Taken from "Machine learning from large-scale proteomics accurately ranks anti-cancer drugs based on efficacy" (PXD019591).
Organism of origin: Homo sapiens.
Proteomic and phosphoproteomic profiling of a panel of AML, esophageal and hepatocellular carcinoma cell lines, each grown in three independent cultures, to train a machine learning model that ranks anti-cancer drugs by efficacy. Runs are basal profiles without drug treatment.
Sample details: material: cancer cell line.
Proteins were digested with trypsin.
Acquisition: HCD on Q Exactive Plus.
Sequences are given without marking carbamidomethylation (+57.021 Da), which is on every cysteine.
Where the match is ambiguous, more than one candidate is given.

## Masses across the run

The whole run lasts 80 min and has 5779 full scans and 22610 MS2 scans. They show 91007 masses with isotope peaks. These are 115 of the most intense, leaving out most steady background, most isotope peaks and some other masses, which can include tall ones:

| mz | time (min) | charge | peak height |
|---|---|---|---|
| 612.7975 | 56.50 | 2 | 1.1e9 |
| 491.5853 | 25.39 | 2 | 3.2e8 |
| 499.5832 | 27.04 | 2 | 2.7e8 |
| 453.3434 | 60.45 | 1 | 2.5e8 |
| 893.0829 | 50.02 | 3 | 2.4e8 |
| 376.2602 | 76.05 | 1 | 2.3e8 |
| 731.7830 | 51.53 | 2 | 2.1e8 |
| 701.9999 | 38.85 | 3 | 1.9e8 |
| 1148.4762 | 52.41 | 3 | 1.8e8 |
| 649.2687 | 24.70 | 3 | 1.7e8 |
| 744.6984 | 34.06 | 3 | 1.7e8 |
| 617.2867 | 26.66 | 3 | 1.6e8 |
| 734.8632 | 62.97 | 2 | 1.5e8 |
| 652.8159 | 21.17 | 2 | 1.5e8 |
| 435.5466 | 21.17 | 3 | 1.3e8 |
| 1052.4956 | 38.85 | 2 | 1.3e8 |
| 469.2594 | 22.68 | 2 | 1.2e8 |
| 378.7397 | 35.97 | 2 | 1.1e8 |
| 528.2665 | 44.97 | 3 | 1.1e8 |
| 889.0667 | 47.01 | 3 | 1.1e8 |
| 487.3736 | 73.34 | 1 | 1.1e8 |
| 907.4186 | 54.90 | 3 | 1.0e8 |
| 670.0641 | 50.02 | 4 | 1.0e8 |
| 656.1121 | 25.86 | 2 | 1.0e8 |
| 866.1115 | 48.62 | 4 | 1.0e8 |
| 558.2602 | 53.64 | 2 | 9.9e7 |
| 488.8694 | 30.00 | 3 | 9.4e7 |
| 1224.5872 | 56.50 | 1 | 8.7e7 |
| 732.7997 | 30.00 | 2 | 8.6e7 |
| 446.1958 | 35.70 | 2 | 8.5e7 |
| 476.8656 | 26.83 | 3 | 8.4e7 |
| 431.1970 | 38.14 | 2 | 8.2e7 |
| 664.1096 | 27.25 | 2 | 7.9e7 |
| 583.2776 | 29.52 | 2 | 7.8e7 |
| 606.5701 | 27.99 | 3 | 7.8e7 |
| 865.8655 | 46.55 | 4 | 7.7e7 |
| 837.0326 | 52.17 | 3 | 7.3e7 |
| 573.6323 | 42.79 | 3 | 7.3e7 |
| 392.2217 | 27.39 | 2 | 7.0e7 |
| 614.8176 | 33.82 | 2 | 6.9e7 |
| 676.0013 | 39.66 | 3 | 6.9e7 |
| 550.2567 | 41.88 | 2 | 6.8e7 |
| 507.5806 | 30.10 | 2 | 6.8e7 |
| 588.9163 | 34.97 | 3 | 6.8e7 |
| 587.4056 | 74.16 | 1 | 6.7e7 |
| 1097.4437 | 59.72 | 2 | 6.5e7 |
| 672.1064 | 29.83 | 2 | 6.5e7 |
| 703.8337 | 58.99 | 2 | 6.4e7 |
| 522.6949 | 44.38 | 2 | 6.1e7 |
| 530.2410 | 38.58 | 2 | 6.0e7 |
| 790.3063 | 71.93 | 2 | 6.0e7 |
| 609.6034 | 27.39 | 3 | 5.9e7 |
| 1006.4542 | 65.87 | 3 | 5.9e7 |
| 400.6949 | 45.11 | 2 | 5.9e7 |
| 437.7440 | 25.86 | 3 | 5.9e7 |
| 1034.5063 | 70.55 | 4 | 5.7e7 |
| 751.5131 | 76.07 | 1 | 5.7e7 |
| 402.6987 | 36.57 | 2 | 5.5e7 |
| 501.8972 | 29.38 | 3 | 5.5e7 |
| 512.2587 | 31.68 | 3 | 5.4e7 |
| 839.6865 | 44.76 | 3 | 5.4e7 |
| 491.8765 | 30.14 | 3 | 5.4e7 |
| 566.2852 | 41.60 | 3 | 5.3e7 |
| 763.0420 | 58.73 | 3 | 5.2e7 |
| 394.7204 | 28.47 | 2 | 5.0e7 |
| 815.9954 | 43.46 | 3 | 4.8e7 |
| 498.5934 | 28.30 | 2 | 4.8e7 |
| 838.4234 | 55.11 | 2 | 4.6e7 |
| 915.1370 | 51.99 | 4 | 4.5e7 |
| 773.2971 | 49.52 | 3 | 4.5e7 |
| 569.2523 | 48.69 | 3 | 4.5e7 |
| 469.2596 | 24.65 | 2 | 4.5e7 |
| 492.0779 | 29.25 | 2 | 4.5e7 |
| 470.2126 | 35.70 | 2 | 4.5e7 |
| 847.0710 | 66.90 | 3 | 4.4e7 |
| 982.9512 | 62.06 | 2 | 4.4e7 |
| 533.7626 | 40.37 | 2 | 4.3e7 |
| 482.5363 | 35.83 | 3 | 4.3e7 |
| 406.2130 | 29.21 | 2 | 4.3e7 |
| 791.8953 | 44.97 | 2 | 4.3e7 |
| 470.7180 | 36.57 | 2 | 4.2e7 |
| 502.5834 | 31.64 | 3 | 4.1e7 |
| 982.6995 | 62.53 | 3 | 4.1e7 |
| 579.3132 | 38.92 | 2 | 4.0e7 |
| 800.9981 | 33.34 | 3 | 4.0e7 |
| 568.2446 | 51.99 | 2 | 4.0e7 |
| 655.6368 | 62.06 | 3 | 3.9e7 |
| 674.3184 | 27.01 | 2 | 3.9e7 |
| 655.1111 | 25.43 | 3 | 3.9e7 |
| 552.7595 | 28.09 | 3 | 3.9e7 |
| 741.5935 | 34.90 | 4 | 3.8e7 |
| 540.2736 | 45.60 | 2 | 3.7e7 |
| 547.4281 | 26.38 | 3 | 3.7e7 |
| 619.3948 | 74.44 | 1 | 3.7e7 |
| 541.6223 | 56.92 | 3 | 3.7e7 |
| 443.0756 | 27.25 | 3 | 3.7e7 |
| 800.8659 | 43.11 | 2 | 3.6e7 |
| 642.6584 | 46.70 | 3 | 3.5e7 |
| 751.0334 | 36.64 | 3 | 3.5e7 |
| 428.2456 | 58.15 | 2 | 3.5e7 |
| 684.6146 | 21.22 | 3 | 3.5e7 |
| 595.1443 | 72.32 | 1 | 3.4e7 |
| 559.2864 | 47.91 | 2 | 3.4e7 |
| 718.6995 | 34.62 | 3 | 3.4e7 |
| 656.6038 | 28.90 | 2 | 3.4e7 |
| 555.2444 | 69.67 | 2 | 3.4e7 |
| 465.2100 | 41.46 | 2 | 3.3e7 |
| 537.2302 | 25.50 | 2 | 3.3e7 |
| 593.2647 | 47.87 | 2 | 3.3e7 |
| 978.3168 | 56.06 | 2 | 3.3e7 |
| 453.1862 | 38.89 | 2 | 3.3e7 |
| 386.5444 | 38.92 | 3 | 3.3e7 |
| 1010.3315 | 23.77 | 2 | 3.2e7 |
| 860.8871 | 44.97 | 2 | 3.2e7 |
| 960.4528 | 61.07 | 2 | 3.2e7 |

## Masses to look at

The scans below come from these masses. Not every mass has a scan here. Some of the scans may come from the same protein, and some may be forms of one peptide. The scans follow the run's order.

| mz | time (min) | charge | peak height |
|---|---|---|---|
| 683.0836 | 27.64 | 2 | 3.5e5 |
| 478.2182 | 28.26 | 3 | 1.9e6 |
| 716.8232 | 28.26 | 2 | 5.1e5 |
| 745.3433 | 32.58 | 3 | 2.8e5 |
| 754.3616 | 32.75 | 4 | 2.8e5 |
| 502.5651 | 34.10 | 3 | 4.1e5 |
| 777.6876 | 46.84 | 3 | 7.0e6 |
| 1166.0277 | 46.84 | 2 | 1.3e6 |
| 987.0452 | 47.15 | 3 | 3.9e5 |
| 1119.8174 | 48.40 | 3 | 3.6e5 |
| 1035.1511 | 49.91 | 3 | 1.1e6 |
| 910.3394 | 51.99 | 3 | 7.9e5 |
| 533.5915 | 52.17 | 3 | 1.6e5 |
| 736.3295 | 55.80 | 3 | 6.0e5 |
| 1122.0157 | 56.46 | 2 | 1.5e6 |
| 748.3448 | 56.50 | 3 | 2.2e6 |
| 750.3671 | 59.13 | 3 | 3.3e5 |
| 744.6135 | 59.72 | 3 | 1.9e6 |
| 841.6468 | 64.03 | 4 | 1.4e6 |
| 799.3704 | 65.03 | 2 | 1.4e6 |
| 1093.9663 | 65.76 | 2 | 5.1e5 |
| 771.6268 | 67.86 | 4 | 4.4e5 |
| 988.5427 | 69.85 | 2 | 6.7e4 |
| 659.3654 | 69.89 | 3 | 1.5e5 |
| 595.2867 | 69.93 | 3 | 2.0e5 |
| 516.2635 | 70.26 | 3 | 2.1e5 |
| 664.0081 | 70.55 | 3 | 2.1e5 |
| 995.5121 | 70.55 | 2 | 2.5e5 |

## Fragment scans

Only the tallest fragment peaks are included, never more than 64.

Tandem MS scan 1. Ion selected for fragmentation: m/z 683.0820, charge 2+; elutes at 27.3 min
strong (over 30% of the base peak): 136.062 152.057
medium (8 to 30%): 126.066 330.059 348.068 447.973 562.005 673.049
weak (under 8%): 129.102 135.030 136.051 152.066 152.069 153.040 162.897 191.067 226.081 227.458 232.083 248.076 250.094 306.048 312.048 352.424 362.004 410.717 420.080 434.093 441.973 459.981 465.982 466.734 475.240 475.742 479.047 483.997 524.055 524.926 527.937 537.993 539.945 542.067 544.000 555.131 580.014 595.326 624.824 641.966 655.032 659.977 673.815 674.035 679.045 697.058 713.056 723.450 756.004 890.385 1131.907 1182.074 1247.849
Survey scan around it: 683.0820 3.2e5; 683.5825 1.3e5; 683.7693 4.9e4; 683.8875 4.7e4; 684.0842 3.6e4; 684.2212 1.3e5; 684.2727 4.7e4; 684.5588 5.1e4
Peak assignments: no ion series assigned
Candidates, best first: none found

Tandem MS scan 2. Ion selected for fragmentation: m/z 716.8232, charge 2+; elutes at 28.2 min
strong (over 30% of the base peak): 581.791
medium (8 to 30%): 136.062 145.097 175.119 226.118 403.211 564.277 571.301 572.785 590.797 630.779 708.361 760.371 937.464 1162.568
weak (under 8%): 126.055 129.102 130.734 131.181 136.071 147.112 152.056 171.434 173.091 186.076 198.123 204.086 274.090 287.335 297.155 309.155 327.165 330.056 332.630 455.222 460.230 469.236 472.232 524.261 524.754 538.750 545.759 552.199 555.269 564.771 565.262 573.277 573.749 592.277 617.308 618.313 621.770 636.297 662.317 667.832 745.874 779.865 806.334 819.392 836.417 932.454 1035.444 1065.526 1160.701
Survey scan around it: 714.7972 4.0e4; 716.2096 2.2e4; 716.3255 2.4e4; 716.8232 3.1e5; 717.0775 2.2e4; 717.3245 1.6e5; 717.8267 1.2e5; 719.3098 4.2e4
Peak assignments: a2 at 145.10, b2 at 173.09, y1 at 175.12, int. PQ-CO at 198.12, int. PQ at 226.12, int. APQ at 297.16, int. PQT-H2O at 309.16, int. PQT at 327.17, y3 at 403.21, int. PQTQ at 455.22, y8-H3PO4^2 at 469.24, y4-H3PO4 at 472.23, y4-H2O at 552.20, y5-H3PO4 at 571.30, y10-H3PO4^2 at 581.79, y11-H3PO4^2 at 617.31, y10-H2O^2 at 621.77, y10^2 at 630.78, prec-H3PO4^2 at 667.83, y6-H3PO4 at 708.36, y6 at 806.33, y7-H3PO4 at 836.42, b9-H3PO4 at 932.45, y8-H3PO4 at 937.46, y8 at 1035.44, y9-H3PO4 at 1065.53, y10-H3PO4 at 1162.57
Candidates, best first:
- TAPQTQHVS(ph)PMR: very high, 99%

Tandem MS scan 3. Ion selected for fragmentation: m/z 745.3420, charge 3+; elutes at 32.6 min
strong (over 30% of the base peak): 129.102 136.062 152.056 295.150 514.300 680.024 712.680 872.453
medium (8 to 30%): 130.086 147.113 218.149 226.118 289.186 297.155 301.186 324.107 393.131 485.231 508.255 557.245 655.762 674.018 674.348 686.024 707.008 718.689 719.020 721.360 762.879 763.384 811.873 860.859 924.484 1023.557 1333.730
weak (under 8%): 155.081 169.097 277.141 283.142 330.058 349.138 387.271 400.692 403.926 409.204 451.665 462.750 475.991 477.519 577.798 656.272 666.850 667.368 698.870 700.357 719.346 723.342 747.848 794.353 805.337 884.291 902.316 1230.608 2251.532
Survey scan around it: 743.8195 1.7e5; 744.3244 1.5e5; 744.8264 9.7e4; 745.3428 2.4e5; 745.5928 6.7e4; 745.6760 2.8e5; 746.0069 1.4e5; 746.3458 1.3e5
Peak assignments: y1-H2O at 129.10, y1-NH3 at 130.09, y1 at 147.11, y2 at 218.15, y3 at 289.19, int. PQA at 297.16, b2 at 324.11, b3-H3PO4 at 393.13, int. PPDV at 409.20, b7^2 at 451.67, y9^2 at 462.75, y5 at 514.30, b10-H3PO4^2 at 557.25, b11^2 at 655.76, y13^2 at 666.85, prec-H3PO4^3 at 712.68, b14-H3PO4^2 at 747.85, b15-H3PO4^2 at 811.87, b15^2 at 860.86, y17^2 at 872.45, b7 at 902.32, y9 at 924.48, y10 at 1023.56
Candidates, best first:
- RS(ph)S(ph)PSARPPDVPGQQPQAAK: high, 95%

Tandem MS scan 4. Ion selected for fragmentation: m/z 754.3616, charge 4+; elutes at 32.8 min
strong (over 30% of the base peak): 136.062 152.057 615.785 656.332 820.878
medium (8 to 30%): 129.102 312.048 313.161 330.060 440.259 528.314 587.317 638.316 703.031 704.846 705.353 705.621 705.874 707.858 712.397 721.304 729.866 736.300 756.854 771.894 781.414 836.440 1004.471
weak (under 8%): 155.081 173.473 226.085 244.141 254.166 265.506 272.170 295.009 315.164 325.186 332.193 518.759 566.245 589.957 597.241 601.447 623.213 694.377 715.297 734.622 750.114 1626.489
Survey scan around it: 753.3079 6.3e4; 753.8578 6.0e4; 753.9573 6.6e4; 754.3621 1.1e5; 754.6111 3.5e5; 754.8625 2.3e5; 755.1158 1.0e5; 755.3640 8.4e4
Peak assignments: y1-H2O at 129.10, b2 at 244.14, b3-H3PO4 at 313.16, y3-NH3 at 315.16, int. PVQ at 325.19, y3 at 332.19, y5 at 528.31, b10^2 at 566.25, b11^2 at 615.79, y7-H2O at 694.38, b14-H3PO4^2 at 707.86, y7 at 712.40, prec-H3PO4^4 at 729.87, prec-NH3^4 at 750.11, b14^2 at 756.85, b15-H3PO4^2 at 771.89, y8-H3PO4 at 781.41, b15^2 at 820.88, b19^2 at 1004.47
Candidates, best first:
- RSS(ph)PSARPPDVPGQQPQAAKS(ph)PSPVQGK: moderate, 80%

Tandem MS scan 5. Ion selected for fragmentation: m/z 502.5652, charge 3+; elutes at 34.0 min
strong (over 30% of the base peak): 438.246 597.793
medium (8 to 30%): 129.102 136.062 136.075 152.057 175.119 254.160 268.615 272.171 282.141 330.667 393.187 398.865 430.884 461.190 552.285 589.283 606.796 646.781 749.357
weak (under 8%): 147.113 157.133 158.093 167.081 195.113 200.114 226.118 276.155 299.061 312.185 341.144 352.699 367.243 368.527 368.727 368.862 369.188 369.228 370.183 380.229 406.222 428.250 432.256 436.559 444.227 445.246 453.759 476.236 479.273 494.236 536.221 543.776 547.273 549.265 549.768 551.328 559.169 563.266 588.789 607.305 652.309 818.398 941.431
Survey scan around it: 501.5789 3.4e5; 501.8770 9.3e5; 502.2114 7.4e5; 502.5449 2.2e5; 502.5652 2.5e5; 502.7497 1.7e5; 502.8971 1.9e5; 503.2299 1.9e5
Peak assignments: y1-NH3 at 158.09, y1 at 175.12, y2-H2O at 254.16, y4^2 at 268.62, y2 at 272.17, b4-CH4SO at 380.23, y4-H3PO4 at 438.25, b4 at 444.23, y4 at 536.22, b6-NH3 at 652.31
Candidates, best first:
- KPAM(ox)PQDSVPS(ph)PR: moderate, 70%

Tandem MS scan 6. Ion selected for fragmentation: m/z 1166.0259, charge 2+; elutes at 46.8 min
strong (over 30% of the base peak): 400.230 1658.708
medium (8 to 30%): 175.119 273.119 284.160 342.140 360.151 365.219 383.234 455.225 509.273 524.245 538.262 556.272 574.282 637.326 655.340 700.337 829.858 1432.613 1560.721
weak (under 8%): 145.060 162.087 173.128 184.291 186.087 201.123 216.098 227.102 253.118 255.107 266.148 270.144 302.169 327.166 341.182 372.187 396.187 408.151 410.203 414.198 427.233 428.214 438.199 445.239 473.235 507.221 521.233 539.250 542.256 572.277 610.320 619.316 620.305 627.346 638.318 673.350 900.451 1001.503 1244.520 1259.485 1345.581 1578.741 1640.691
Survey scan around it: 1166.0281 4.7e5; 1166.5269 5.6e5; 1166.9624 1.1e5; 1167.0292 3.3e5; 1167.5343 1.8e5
Peak assignments: b2 at 145.06, int. SL-CO at 173.13, y1 at 175.12, int. GQ at 186.09, int. SL at 201.12, int. QS at 216.10, int. PE at 227.10, b3-H2O at 255.11, b3 at 273.12, int. SLT-H2O at 284.16, int. SLT at 302.17, b4-H2O at 342.14, b4 at 360.15, y3 at 400.23, int. IQGD at 414.20, a5 at 445.24, b5-H2O at 455.23, b5 at 473.24, b6-H2O at 556.27, y5 at 572.28, b6 at 574.28, b7-H2O at 655.34, b7 at 673.35, y6 at 700.34, y14^2 at 829.86, y8 at 900.45, y9 at 1001.50, y10 at 1244.52, y11 at 1345.58, y12 at 1432.61, y14-H2O at 1640.69, y14 at 1658.71
Candidates, best first:
- SGQSLTVPESTY(ph)TSIQGDPQR: high, 90%
- SGQSLTVPEST(ph)YTSIQGDPQR: very low, 5%
The doubt is over which residue is modified.

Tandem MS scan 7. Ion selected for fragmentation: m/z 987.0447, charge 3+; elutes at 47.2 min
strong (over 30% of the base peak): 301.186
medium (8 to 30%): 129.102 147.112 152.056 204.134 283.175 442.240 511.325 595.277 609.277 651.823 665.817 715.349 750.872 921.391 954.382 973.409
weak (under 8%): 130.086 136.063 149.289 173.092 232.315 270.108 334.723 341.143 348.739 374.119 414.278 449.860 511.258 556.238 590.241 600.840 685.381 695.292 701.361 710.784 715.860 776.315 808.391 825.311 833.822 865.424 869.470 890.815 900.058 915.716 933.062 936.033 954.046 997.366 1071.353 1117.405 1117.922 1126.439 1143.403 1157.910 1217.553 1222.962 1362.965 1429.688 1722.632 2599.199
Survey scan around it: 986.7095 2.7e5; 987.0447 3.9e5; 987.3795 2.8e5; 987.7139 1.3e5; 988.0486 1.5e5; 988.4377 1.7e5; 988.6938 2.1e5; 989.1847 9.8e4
Peak assignments: y1-H2O at 129.10, y1-NH3 at 130.09, y1 at 147.11, y2 at 204.13, y3-H2O at 283.18, y3 at 301.19, b4 at 442.24, b5-H3PO4 at 511.26, y5 at 511.33, y7 at 685.38, b7 at 825.31, y9-CH4SO at 869.47, prec-H3PO4^3 at 954.05, prec-H3PO4^3 iso1 at 954.38, b9-H3PO4 at 973.41
Candidates, best first:
- GRLDS(ph)SEMDHS(ph)ENEDYTM(ox)SSPLPGK at M+1: very low, 25%
- GRLDS(ph)SEMDHSENEDYT(ph)M(ox)SSPLPGK at M+1: very low, 20%
- GRLDS(ph)SEMDHSENEDY(ph)TM(ox)SSPLPGK at M+1: very low, 15%
- GRLDS(ph)SEMDHSENEDYTM(ox)SS(ph)PLPGK at M+1: very low, 10%
The doubt is over which residue is modified.

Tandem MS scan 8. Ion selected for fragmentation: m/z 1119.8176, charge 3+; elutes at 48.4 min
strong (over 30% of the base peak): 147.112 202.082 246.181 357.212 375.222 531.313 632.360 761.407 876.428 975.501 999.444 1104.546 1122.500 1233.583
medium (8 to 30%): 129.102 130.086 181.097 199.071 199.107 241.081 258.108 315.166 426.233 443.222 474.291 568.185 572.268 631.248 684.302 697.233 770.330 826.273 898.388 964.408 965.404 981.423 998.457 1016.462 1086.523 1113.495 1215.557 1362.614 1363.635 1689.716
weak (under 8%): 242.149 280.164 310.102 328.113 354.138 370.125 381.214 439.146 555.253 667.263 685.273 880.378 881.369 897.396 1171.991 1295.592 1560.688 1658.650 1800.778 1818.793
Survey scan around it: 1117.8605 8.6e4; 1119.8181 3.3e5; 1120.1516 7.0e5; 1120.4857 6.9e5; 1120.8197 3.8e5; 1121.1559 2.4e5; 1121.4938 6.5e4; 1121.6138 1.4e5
Peak assignments: y1-H2O at 129.10, y1-NH3 at 130.09, y1 at 147.11, int. TP-H2O at 181.10, int. TP at 199.11, b2 at 202.08, int. IQ at 242.15, y2 at 246.18, int. QE at 258.11, b3 at 315.17, y3-H2O at 357.21, y3 at 375.22, int. PTVQ at 426.23, b4 at 443.22, y4 at 474.29, y5 at 531.31, b5 at 572.27, y6 at 632.36, y7 at 761.41, b7-NH3 at 770.33, y8 at 876.43, b8-H2O at 897.40, b8-NH3 at 898.39, y9 at 975.50, b9-H2O at 998.46, b9-NH3 at 999.44, b9 at 1016.46, y10-H2O at 1086.52, y10 at 1104.55, y20-H3PO4^2 at 1122.50, y11 at 1233.58, y12 at 1362.61, y14-H3PO4 at 1560.69, y14 at 1658.65, y15-H3PO4 at 1689.72, y16-H3PO4 at 1818.79
Candidates, best first:
- SNIQENTQTPTVQEES(ph)EEEEVDETGVEVK: high, 85%
- SNIQENTQTPT(ph)VQEESEEEEVDETGVEVK: very low, 10%
The doubt is over which residue is modified.

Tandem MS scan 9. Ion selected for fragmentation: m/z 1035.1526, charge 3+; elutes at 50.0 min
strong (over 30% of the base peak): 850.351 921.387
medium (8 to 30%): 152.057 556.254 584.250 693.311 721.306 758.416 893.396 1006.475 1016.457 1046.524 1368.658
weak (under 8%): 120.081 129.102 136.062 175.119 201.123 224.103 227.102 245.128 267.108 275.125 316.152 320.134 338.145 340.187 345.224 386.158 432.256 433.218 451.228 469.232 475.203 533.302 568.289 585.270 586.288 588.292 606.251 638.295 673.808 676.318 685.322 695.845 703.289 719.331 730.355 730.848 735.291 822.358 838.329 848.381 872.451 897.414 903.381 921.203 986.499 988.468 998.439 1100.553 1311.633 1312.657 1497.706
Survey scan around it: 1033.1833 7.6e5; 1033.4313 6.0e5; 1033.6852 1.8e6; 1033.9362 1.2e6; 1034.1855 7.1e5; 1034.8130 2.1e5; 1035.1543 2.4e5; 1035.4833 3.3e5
Peak assignments: y1 at 175.12, b3-H2O at 224.10, y3 at 345.22, y4 at 432.26, y5 at 533.30, y13-NH3^2 at 676.32, y7 at 758.42, b8 at 838.33, y8 at 872.45, y9 at 986.50, y10 at 1100.55, y12 at 1311.63, y13 at 1368.66, y14 at 1497.71
Candidates, best first:
- SPGS(ph)N(deam)SKVPEIEVTVEGPNNNNPQTSAVR at M+1: moderate, 70%
- S(ph)PGSNSKVPEIEVTVEGPNNNNPQTSAVR at M+2: very low, 15%

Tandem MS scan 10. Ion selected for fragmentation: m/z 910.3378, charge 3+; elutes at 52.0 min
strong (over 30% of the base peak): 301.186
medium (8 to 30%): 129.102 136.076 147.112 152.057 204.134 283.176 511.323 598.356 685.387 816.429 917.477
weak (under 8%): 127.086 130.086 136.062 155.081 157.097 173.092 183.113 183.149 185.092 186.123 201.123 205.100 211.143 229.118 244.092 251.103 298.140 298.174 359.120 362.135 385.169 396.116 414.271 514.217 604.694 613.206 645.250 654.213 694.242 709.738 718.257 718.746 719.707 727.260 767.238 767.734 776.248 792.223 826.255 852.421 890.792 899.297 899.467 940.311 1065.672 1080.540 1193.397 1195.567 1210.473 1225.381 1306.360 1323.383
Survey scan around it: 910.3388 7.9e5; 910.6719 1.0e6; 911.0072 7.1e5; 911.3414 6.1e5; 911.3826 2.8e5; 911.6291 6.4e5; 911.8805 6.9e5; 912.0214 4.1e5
Peak assignments: int. PG-CO at 127.09, y1-H2O at 129.10, y1-NH3 at 130.09, immonium Y at 136.08, y1 at 147.11, int. PG at 155.08, int. SP-CO at 157.10, int. PL-CO at 183.15, int. SP at 185.09, y2-H2O at 186.12, a2 at 201.12, y2 at 204.13, int. PL at 211.14, b2 at 229.12, int. EN at 244.09, y3-H2O at 283.18, b3-H3PO4 at 298.14, int. SPL at 298.17, y3 at 301.19, int. NED at 359.12, b4-H3PO4 at 385.17, b3 at 396.12, y4 at 414.27, y5 at 511.32, b5-H3PO4 at 514.22, y6 at 598.36, b6-H3PO4 at 645.25, b11-H3PO4^2 at 654.21, y7 at 685.39, b13-H3PO4^2 at 776.25, y8 at 816.43, y9-H2O at 899.47, y9 at 917.48, y10 at 1080.54, y11 at 1195.57
Candidates, best first:
- LDS(ph)SEMDHS(ph)ENEDYTMSSPLPGK: high, 90%
- LDSS(ph)EMDHS(ph)ENEDYTMSSPLPGK: very low, 5%
The doubt is over which residue is modified.

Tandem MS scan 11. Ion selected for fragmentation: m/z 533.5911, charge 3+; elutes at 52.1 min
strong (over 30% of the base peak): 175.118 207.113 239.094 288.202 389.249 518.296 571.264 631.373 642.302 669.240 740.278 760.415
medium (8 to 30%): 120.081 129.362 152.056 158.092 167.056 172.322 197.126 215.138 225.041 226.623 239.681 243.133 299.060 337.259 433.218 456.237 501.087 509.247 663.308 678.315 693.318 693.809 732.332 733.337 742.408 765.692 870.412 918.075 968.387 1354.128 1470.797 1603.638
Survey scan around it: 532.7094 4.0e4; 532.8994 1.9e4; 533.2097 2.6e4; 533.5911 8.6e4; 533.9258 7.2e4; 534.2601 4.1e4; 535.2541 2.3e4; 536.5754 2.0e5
Peak assignments: y1-NH3 at 158.09, y1 at 175.12, int. TL-H2O at 197.13, int. TL at 215.14, int. EI at 243.13, y2 at 288.20, y3 at 389.25, b4-H3PO4 at 456.24, y4 at 518.30, b5-H3PO4 at 571.26, y5 at 631.37, b6-H3PO4 at 642.30, b5 at 669.24, b6 at 740.28, y6-H2O at 742.41, y6 at 760.42, b8-H3PO4 at 870.41, b8 at 968.39
Candidates, best first:
- RMS(ph)VDAVEIETLR: very high, 99%

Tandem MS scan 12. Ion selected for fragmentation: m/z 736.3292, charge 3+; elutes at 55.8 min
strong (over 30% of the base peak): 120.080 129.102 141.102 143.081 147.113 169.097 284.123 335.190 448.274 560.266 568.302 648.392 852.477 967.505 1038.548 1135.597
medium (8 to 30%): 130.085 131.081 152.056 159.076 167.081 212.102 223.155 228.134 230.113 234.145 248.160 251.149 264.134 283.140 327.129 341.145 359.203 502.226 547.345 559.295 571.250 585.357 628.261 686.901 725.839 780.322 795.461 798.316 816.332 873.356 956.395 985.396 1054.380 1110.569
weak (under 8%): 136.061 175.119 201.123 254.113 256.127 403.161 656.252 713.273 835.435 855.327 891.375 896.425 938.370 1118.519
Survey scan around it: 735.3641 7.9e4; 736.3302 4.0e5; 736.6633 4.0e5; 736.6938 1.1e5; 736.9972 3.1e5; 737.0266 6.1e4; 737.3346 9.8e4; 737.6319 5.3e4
Peak assignments: immonium F at 120.08, y1-H2O at 129.10, y1-NH3 at 130.09, int. AS-CO at 131.08, int. PA-CO at 141.10, b2 at 143.08, y1 at 147.11, int. AS at 159.08, int. PA at 169.10, int. TV at 201.12, b3-H2O at 212.10, b3 at 230.11, y2 at 248.16, int. GTP at 256.13, b4-H2O at 283.14, int. PAD at 284.12, y3 at 335.19, int. PADG at 341.15, y4 at 448.27, y5 at 547.35, y11-H2O^2 at 559.30, y11^2 at 568.30, y6 at 648.39, y7 at 795.46, b9-H3PO4 at 816.33, y8 at 852.48, b10-H3PO4 at 873.36, y9 at 967.51, y10 at 1038.55, b11-H2O at 1054.38, y11 at 1135.60
Candidates, best first:
- AASADS(ph)TTEGTPADGFTVLSTK: very low, 35%
- AASADST(ph)TEGTPADGFTVLSTK: very low, 20%
- AASADSTT(ph)EGTPADGFTVLSTK: very low, 20%
- AASADSTTEGT(ph)PADGFTVLSTK: very low, 15%
The doubt is over which residue is modified.

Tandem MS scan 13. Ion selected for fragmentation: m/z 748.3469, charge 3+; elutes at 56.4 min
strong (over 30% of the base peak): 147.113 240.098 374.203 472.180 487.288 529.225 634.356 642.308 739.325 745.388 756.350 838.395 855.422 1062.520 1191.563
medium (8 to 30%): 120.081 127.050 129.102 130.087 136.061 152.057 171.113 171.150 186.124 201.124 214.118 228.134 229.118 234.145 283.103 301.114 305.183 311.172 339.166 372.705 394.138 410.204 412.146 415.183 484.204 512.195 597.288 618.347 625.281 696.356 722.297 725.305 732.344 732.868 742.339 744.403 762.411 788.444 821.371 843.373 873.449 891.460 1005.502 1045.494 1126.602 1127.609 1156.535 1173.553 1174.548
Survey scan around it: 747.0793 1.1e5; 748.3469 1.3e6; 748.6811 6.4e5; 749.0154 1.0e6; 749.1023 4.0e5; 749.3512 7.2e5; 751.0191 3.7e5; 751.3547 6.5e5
Peak assignments: immonium F at 120.08, y1-H2O at 129.10, y1-NH3 at 130.09, y1 at 147.11, b2 at 171.11, int. NV-CO at 186.12, int. VE-CO at 201.12, int. NV at 214.12, int. NI at 228.13, int. VE at 229.12, y2 at 234.15, int. EGN-H2O at 283.10, int. EGN at 301.11, y3 at 305.18, y4-H3PO4 at 374.20, b4 at 415.18, y4 at 472.18, y5-H3PO4 at 487.29, b5-NH3 at 512.20, b5 at 529.23, b6-NH3 at 625.28, y6-H3PO4 at 634.36, b6 at 642.31, b7-NH3 at 739.33, prec-H2O^3 at 742.34, b7 at 756.35, y7-H3PO4 at 762.41, b8-NH3 at 838.40, b8 at 855.42, y8-H3PO4 at 891.46, y9-H3PO4 at 1005.50, y10-H3PO4 at 1062.52, y11-H3PO4 at 1191.56
Candidates, best first:
- LGEDNINVVEGNEQFIS(ph)ASK: very high, 99%

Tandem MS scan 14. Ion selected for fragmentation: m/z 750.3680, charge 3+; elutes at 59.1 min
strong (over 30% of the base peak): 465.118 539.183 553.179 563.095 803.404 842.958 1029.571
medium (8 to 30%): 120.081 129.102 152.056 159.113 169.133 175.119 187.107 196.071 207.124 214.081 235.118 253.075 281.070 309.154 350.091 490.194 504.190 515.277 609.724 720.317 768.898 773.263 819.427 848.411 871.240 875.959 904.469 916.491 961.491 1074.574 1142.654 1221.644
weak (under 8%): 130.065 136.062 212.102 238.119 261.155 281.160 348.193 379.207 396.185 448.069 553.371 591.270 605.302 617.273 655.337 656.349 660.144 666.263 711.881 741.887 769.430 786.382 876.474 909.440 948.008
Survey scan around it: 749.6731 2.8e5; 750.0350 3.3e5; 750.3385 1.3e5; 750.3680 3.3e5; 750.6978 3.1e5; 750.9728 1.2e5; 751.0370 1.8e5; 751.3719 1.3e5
Peak assignments: immonium F at 120.08, y1-H2O at 129.10, a2 at 159.11, b2 at 187.11, y2 at 261.16, y3 at 348.19, y5 at 591.27, y6 at 720.32, y13^2 at 768.90, y14^2 at 819.43, y7 at 848.41, y15^2 at 875.96, y16^2 at 904.47, y8 at 961.49, y9 at 1074.57, y10 at 1221.64
Candidates, best first:
- VSS(ph)SGLTDSLFILKEENSNK at M+1: low, 50%
- VSSS(ph)GLTDSLFILKEENSNK at M+1: very low, 35%
The doubt is over which residue is modified.

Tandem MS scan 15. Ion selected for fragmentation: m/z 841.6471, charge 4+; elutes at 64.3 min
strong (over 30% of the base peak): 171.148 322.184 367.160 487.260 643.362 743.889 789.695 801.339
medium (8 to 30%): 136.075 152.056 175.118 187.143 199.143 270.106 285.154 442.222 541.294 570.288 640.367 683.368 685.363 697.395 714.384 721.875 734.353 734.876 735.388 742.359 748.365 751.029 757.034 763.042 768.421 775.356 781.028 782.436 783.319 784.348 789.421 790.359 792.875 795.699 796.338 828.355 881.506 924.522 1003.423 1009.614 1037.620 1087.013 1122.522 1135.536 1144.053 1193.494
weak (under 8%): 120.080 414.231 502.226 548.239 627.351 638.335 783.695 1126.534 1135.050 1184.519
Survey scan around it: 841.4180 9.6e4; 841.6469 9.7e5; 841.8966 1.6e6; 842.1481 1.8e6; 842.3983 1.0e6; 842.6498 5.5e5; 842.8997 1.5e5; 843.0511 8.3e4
Peak assignments: no ion series assigned
Candidates, best first: unassigned

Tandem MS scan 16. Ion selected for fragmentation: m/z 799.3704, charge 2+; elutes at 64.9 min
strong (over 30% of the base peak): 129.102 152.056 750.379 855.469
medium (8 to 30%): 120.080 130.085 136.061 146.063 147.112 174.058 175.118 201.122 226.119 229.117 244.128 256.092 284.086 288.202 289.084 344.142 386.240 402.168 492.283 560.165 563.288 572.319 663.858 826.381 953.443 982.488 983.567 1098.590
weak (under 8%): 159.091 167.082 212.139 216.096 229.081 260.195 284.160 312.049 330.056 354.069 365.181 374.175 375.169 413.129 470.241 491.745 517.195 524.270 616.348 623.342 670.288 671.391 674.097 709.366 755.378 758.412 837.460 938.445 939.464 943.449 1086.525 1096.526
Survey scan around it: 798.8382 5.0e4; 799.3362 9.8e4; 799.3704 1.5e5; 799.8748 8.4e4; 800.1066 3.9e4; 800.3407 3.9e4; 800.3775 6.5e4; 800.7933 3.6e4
Peak assignments: y1-H2O at 129.10, y1-NH3 at 130.09, a1 at 146.06, y1 at 147.11, immonium W at 159.09, b1 at 174.06, int. DL-CO at 201.12, int. DL at 229.12, int. DK at 244.13, y2 at 260.20, int. PSV at 284.16, b2 at 289.08, int. DLD at 344.14, a3 at 374.18, y4-H3PO4 at 386.24, b3 at 402.17, int. PSVW at 470.24, y9-H3PO4^2 at 492.28, b4 at 517.20, y5-H3PO4 at 572.32, y12-H3PO4^2 at 663.86, y5 at 670.29, y6-H3PO4 at 671.39, prec-H3PO4^2 at 750.38, y7-H3PO4 at 758.41, y8-H3PO4 at 855.47, y8 at 953.44, y9-H3PO4 at 983.57, y10-H3PO4 at 1098.59
Candidates, best first:
- (ac)-MDLDKPSVWGS(ph)LK: very high, 98%

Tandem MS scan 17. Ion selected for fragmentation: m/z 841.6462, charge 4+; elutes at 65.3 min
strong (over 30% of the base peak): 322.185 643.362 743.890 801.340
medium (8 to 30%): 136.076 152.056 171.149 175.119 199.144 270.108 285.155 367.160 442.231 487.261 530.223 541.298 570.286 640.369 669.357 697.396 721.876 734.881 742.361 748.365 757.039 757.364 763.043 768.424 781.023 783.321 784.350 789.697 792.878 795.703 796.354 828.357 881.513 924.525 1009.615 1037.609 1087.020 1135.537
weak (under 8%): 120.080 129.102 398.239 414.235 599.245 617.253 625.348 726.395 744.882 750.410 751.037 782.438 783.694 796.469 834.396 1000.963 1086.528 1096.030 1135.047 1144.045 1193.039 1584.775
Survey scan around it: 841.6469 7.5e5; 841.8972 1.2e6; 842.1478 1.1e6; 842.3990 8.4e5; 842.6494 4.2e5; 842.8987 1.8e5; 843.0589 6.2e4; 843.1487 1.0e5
Peak assignments: no ion series assigned
Candidates, best first: unassigned

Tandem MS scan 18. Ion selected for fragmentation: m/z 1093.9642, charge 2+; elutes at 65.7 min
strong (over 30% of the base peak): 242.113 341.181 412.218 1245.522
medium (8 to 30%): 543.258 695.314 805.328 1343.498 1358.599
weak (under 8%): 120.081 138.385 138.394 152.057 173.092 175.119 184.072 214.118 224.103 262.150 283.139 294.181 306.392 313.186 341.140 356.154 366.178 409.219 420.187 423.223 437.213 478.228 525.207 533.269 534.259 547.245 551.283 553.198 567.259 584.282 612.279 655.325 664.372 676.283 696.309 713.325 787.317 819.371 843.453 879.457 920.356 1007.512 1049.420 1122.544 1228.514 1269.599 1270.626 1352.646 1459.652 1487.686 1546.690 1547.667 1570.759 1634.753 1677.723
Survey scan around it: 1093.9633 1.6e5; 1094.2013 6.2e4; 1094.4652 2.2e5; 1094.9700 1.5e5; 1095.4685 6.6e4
Peak assignments: y1 at 175.12, a2 at 214.12, b2-H2O at 224.10, b2 at 242.11, y2 at 262.15, a3 at 313.19, b3 at 341.18, b4 at 412.22, y4 at 478.23, y9-H3PO4^2 at 525.21, b5 at 543.26, y5-H3PO4 at 547.25, b6-H2O at 612.28, y6-H3PO4 at 676.28, b7-H2O at 713.33, y7-H3PO4 at 805.33, y8-H3PO4 at 920.36, y11-H3PO4 at 1245.52, y11 at 1343.50, y12-H3PO4 at 1358.60, y13-H3PO4 at 1459.65, y14-H3PO4 at 1546.69, y15-H3PO4 at 1677.72
Candidates, best first:
- (ac)-AQVAMSTLPVEDEES(ph)SESR: high, 90%
- (ac)-AQVAMSTLPVEDEESS(ph)ESR: very low, 10%
The doubt is over which residue is modified.

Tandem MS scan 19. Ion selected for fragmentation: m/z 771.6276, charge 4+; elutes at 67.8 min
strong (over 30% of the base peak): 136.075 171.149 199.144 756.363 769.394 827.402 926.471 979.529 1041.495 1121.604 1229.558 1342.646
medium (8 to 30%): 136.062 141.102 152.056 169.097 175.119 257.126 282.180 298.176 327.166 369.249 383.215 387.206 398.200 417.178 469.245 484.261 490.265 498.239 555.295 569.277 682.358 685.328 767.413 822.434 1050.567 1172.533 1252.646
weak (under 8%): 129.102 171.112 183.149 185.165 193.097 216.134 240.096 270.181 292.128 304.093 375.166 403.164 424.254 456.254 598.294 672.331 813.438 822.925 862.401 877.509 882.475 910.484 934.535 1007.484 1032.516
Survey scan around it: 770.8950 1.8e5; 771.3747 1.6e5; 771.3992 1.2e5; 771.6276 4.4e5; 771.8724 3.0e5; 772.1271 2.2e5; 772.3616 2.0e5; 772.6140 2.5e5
Peak assignments: immonium Y at 136.08, y1 at 175.12, b2 at 216.13, int. PAL at 282.18, b5^2 at 292.13, int. PLS at 298.18, b7-H3PO4^2 at 375.17, y3 at 383.22, int. ALMA at 387.21, int. PALMA at 484.26, y9^2 at 490.27, y4 at 498.24, int. PALMAA at 555.30, y5 at 569.28, b11-H3PO4^2 at 598.29, y6 at 682.36, y15^2 at 767.41, y7 at 769.39, y16-H2O^2 at 822.43, y16-NH3^2 at 822.93, b8-H3PO4 at 862.40, y8 at 882.48, y9 at 979.53, b10-H3PO4 at 1032.52, y10 at 1050.57, y11 at 1121.60, y12 at 1252.65
Candidates, best first:
- SKSLS(ph)PS(ph)LLGYQQPALMAAPLSLADAHR at M+1: very low, 35%
- SKS(ph)LS(ph)PSLLGYQQPALMAAPLSLADAHR at M+1: very low, 30%
- SKS(ph)LSPS(ph)LLGYQQPALMAAPLSLADAHR at M+1: very low, 15%
- S(ph)KSLS(ph)PSLLGYQQPALMAAPLSLADAHR at M+1: very low, 5%
The doubt is over which residue is modified.

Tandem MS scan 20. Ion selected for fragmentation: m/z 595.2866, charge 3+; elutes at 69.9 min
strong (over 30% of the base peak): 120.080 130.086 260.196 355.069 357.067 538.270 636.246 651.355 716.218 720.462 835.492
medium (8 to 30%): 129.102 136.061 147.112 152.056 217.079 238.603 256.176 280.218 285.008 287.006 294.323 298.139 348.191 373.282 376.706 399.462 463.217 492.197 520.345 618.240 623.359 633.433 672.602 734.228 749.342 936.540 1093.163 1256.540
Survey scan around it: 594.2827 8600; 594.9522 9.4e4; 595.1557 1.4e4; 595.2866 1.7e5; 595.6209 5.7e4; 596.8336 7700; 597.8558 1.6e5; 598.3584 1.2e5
Peak assignments: b2-NH3^2 at 120.08, y1-H2O at 129.10, y1-NH3 at 130.09, y1 at 147.11, int. TD at 217.08, b2 at 256.18, y2 at 260.20, int. SLF at 348.19, y3 at 373.28, int. DSLF at 463.22, b4-H3PO4 at 492.20, y4 at 520.35, y5 at 633.43, b6-H3PO4 at 636.25, b6-H2O at 716.22, y6 at 720.46, b6 at 734.23, y7 at 835.49, y8 at 936.54
Candidates, best first:
- RVS(ph)S(ph)SGLTDSLFILK at M+1: high, 85%
- RVS(ph)SS(ph)GLTDSLFILK at M+1: very low, 5%
- RVSS(ph)S(ph)GLTDSLFILK at M+1: very low, 5%
The doubt is over which residue is modified.

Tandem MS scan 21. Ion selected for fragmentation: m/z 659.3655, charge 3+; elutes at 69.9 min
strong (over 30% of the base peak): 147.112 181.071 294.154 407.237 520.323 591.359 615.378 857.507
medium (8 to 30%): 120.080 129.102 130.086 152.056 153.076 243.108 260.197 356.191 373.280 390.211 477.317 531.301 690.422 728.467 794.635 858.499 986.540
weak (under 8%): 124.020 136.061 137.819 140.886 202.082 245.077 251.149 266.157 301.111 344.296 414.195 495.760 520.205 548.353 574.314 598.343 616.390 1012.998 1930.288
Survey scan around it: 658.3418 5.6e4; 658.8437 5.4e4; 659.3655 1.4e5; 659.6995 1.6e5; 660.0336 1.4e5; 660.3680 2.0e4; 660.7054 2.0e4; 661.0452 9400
Peak assignments: y1-H2O at 129.10, y1-NH3 at 130.09, y1 at 147.11, a1 at 153.08, b1 at 181.07, int. NQ at 243.11, int. DE at 245.08, y2 at 260.20, a2 at 266.16, b2 at 294.15, int. AND at 301.11, int. LNQ at 356.19, y3 at 373.28, b3 at 407.24, b4 at 520.32, b5 at 591.36, y5 at 615.38, b6 at 690.42, y6 at 728.47, y7 at 857.51, y8 at 986.54
Candidates, best first:
- (carb)-HILLAVANDEELNQLLK: high, 90%

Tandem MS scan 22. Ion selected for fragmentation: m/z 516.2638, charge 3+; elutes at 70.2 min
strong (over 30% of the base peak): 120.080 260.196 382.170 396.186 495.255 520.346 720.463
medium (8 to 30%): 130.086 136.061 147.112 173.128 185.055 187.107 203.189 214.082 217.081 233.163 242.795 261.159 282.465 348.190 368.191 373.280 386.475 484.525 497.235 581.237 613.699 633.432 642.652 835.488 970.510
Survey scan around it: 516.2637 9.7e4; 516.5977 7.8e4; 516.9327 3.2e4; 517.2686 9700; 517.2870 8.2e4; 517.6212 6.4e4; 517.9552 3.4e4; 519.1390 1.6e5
Peak assignments: immonium F at 120.08, y1-NH3 at 130.09, y1 at 147.11, b2 at 187.11, int. TD at 217.08, int. LF-CO at 233.16, y2 at 260.20, int. LF at 261.16, int. SLF at 348.19, y3 at 373.28, y4 at 520.35, y5 at 633.43, y6 at 720.46, y7 at 835.49
Candidates, best first:
- VSS(ph)SGLTDSLFILK: low, 45%
- VSSS(ph)GLTDSLFILK: low, 40%
- VSSSGLT(ph)DSLFILK: very low, 15%
The doubt is over which residue is modified.

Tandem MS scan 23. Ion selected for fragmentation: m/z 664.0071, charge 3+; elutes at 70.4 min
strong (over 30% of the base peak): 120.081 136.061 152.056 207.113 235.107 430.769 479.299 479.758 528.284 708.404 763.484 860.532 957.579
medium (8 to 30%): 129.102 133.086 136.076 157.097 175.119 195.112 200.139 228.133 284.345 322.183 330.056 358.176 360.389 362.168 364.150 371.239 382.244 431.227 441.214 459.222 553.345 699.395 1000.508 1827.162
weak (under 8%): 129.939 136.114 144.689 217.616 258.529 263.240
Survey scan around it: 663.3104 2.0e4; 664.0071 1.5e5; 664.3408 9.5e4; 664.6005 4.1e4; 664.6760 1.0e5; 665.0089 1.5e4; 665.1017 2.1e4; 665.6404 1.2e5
Peak assignments: immonium F at 120.08, immonium Y at 136.08, y1 at 175.12, int. PP at 195.11, a2 at 207.11, b2 at 235.11, int. PPY at 358.18, int. PYT at 362.17, b3 at 364.15, y3 at 371.24, y7-H3PO4^2 at 382.24, y8-H3PO4^2 at 430.77, y7^2 at 431.23, b4-H2O at 459.22, y9-H3PO4^2 at 479.30, y8^2 at 479.76, y9^2 at 528.28, y5-H3PO4 at 553.35, y13-H3PO4^2 at 708.40, y7-H3PO4 at 763.48, y8-H3PO4 at 860.53, y9-H3PO4 at 957.58
Candidates, best first:
- SFELPPYTPPPILS(ph)PVR: very high, 99%

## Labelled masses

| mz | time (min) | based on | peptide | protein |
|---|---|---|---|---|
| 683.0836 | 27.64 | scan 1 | no label | - |
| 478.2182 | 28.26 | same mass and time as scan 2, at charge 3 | TAPQTQHVS(ph)PMR | EEF1D |
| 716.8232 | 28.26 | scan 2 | TAPQTQHVS(ph)PMR | EEF1D |
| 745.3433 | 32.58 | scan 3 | RS(ph)S(ph)PSARPPDVPGQQPQAAK | ZFP91 |
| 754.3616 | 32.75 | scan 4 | RSS(ph)PSARPPDVPGQQPQAAKS(ph)PSPVQGK (uncertain) | ZFP91, if the peptide is right |
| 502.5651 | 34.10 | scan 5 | KPAM(ox)PQDSVPS(ph)PR (uncertain) | ACLY, if the peptide is right |
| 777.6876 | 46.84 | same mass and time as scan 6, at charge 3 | SGQSLTVPESTY(ph)TSIQGDPQR (site uncertain) | PAG1 |
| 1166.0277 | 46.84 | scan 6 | SGQSLTVPESTY(ph)TSIQGDPQR (site uncertain) | PAG1 |
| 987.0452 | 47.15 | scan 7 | GRLDS(ph)SEMDHS(ph)ENEDYTM(ox)SSPLPGK at M+1 (only a guess) | PDS5B, if the peptide is right |
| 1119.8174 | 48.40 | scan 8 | SNIQENTQTPTVQEES(ph)EEEEVDETGVEVK (site uncertain) | NACA |
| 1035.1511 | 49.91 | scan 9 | SPGS(ph)N(deam)SKVPEIEVTVEGPNNNNPQTSAVR at M+1 (modification uncertain) | GTF2I |
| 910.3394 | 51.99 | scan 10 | LDS(ph)SEMDHS(ph)ENEDYTMSSPLPGK (site uncertain) | PDS5B |
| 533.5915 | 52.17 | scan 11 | RMS(ph)VDAVEIETLR | GTF2I |
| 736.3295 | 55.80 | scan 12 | AASADS(ph)TTEGTPADGFTVLSTK (site uncertain) | MACROH2A1 |
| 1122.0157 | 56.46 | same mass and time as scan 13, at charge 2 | LGEDNINVVEGNEQFIS(ph)ASK | PRSS1 of Bos taurus, a contaminant |
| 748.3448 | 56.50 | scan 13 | LGEDNINVVEGNEQFIS(ph)ASK | PRSS1 of Bos taurus, a contaminant |
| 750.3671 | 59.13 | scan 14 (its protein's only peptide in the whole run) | VSS(ph)SGLTDSLFILKEENSNK at M+1 (site uncertain) | DENND1B (rests on one peptide) |
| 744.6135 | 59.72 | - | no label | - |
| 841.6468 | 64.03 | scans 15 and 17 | no label | - |
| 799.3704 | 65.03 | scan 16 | (ac)-MDLDKPSVWGS(ph)LK | MCTP2 |
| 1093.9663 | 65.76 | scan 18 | (ac)-AQVAMSTLPVEDEES(ph)SESR (site uncertain) | GTF2I |
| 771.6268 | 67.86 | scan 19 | SKSLS(ph)PS(ph)LLGYQQPALMAAPLSLADAHR at M+1 (site uncertain) | NFATC2 |
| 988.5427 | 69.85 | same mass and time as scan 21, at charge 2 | (carb)-HILLAVANDEELNQLLK | MACROH2A1 (or a close relative) |
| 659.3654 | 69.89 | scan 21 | (carb)-HILLAVANDEELNQLLK | MACROH2A1 (or a close relative) |
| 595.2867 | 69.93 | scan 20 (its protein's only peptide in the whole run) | RVS(ph)S(ph)SGLTDSLFILK at M+1 (site uncertain) | DENND1B (rests on one peptide) |
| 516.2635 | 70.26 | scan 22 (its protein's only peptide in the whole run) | VSS(ph)SGLTDSLFILK (site uncertain) | DENND1B (rests on one peptide) |
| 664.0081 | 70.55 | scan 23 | SFELPPYTPPPILS(ph)PVR | MIDEAS |
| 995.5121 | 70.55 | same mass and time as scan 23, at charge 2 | SFELPPYTPPPILS(ph)PVR | MIDEAS |

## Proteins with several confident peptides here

- Scans 9, 11 and 18: 3 peptides of General transcription factor II-I (GTF2I, P78347). These scans cover residues 2-20, 101-113 and 674-702 of its 998 residues.
- Scans 12 and 21: 2 peptides of Core histone macro-H2A.1 (MACROH2A1, O75367). These scans cover residues 80-96 and 168-189 of its 369 residues. 1 of the peptides could also come from a close relative.
- Scans 14, 20 and 22: 3 peptides of DENN domain-containing protein 1B (DENND1B, Q6P3S1). These scans cover residues 650-670 of its 775 residues.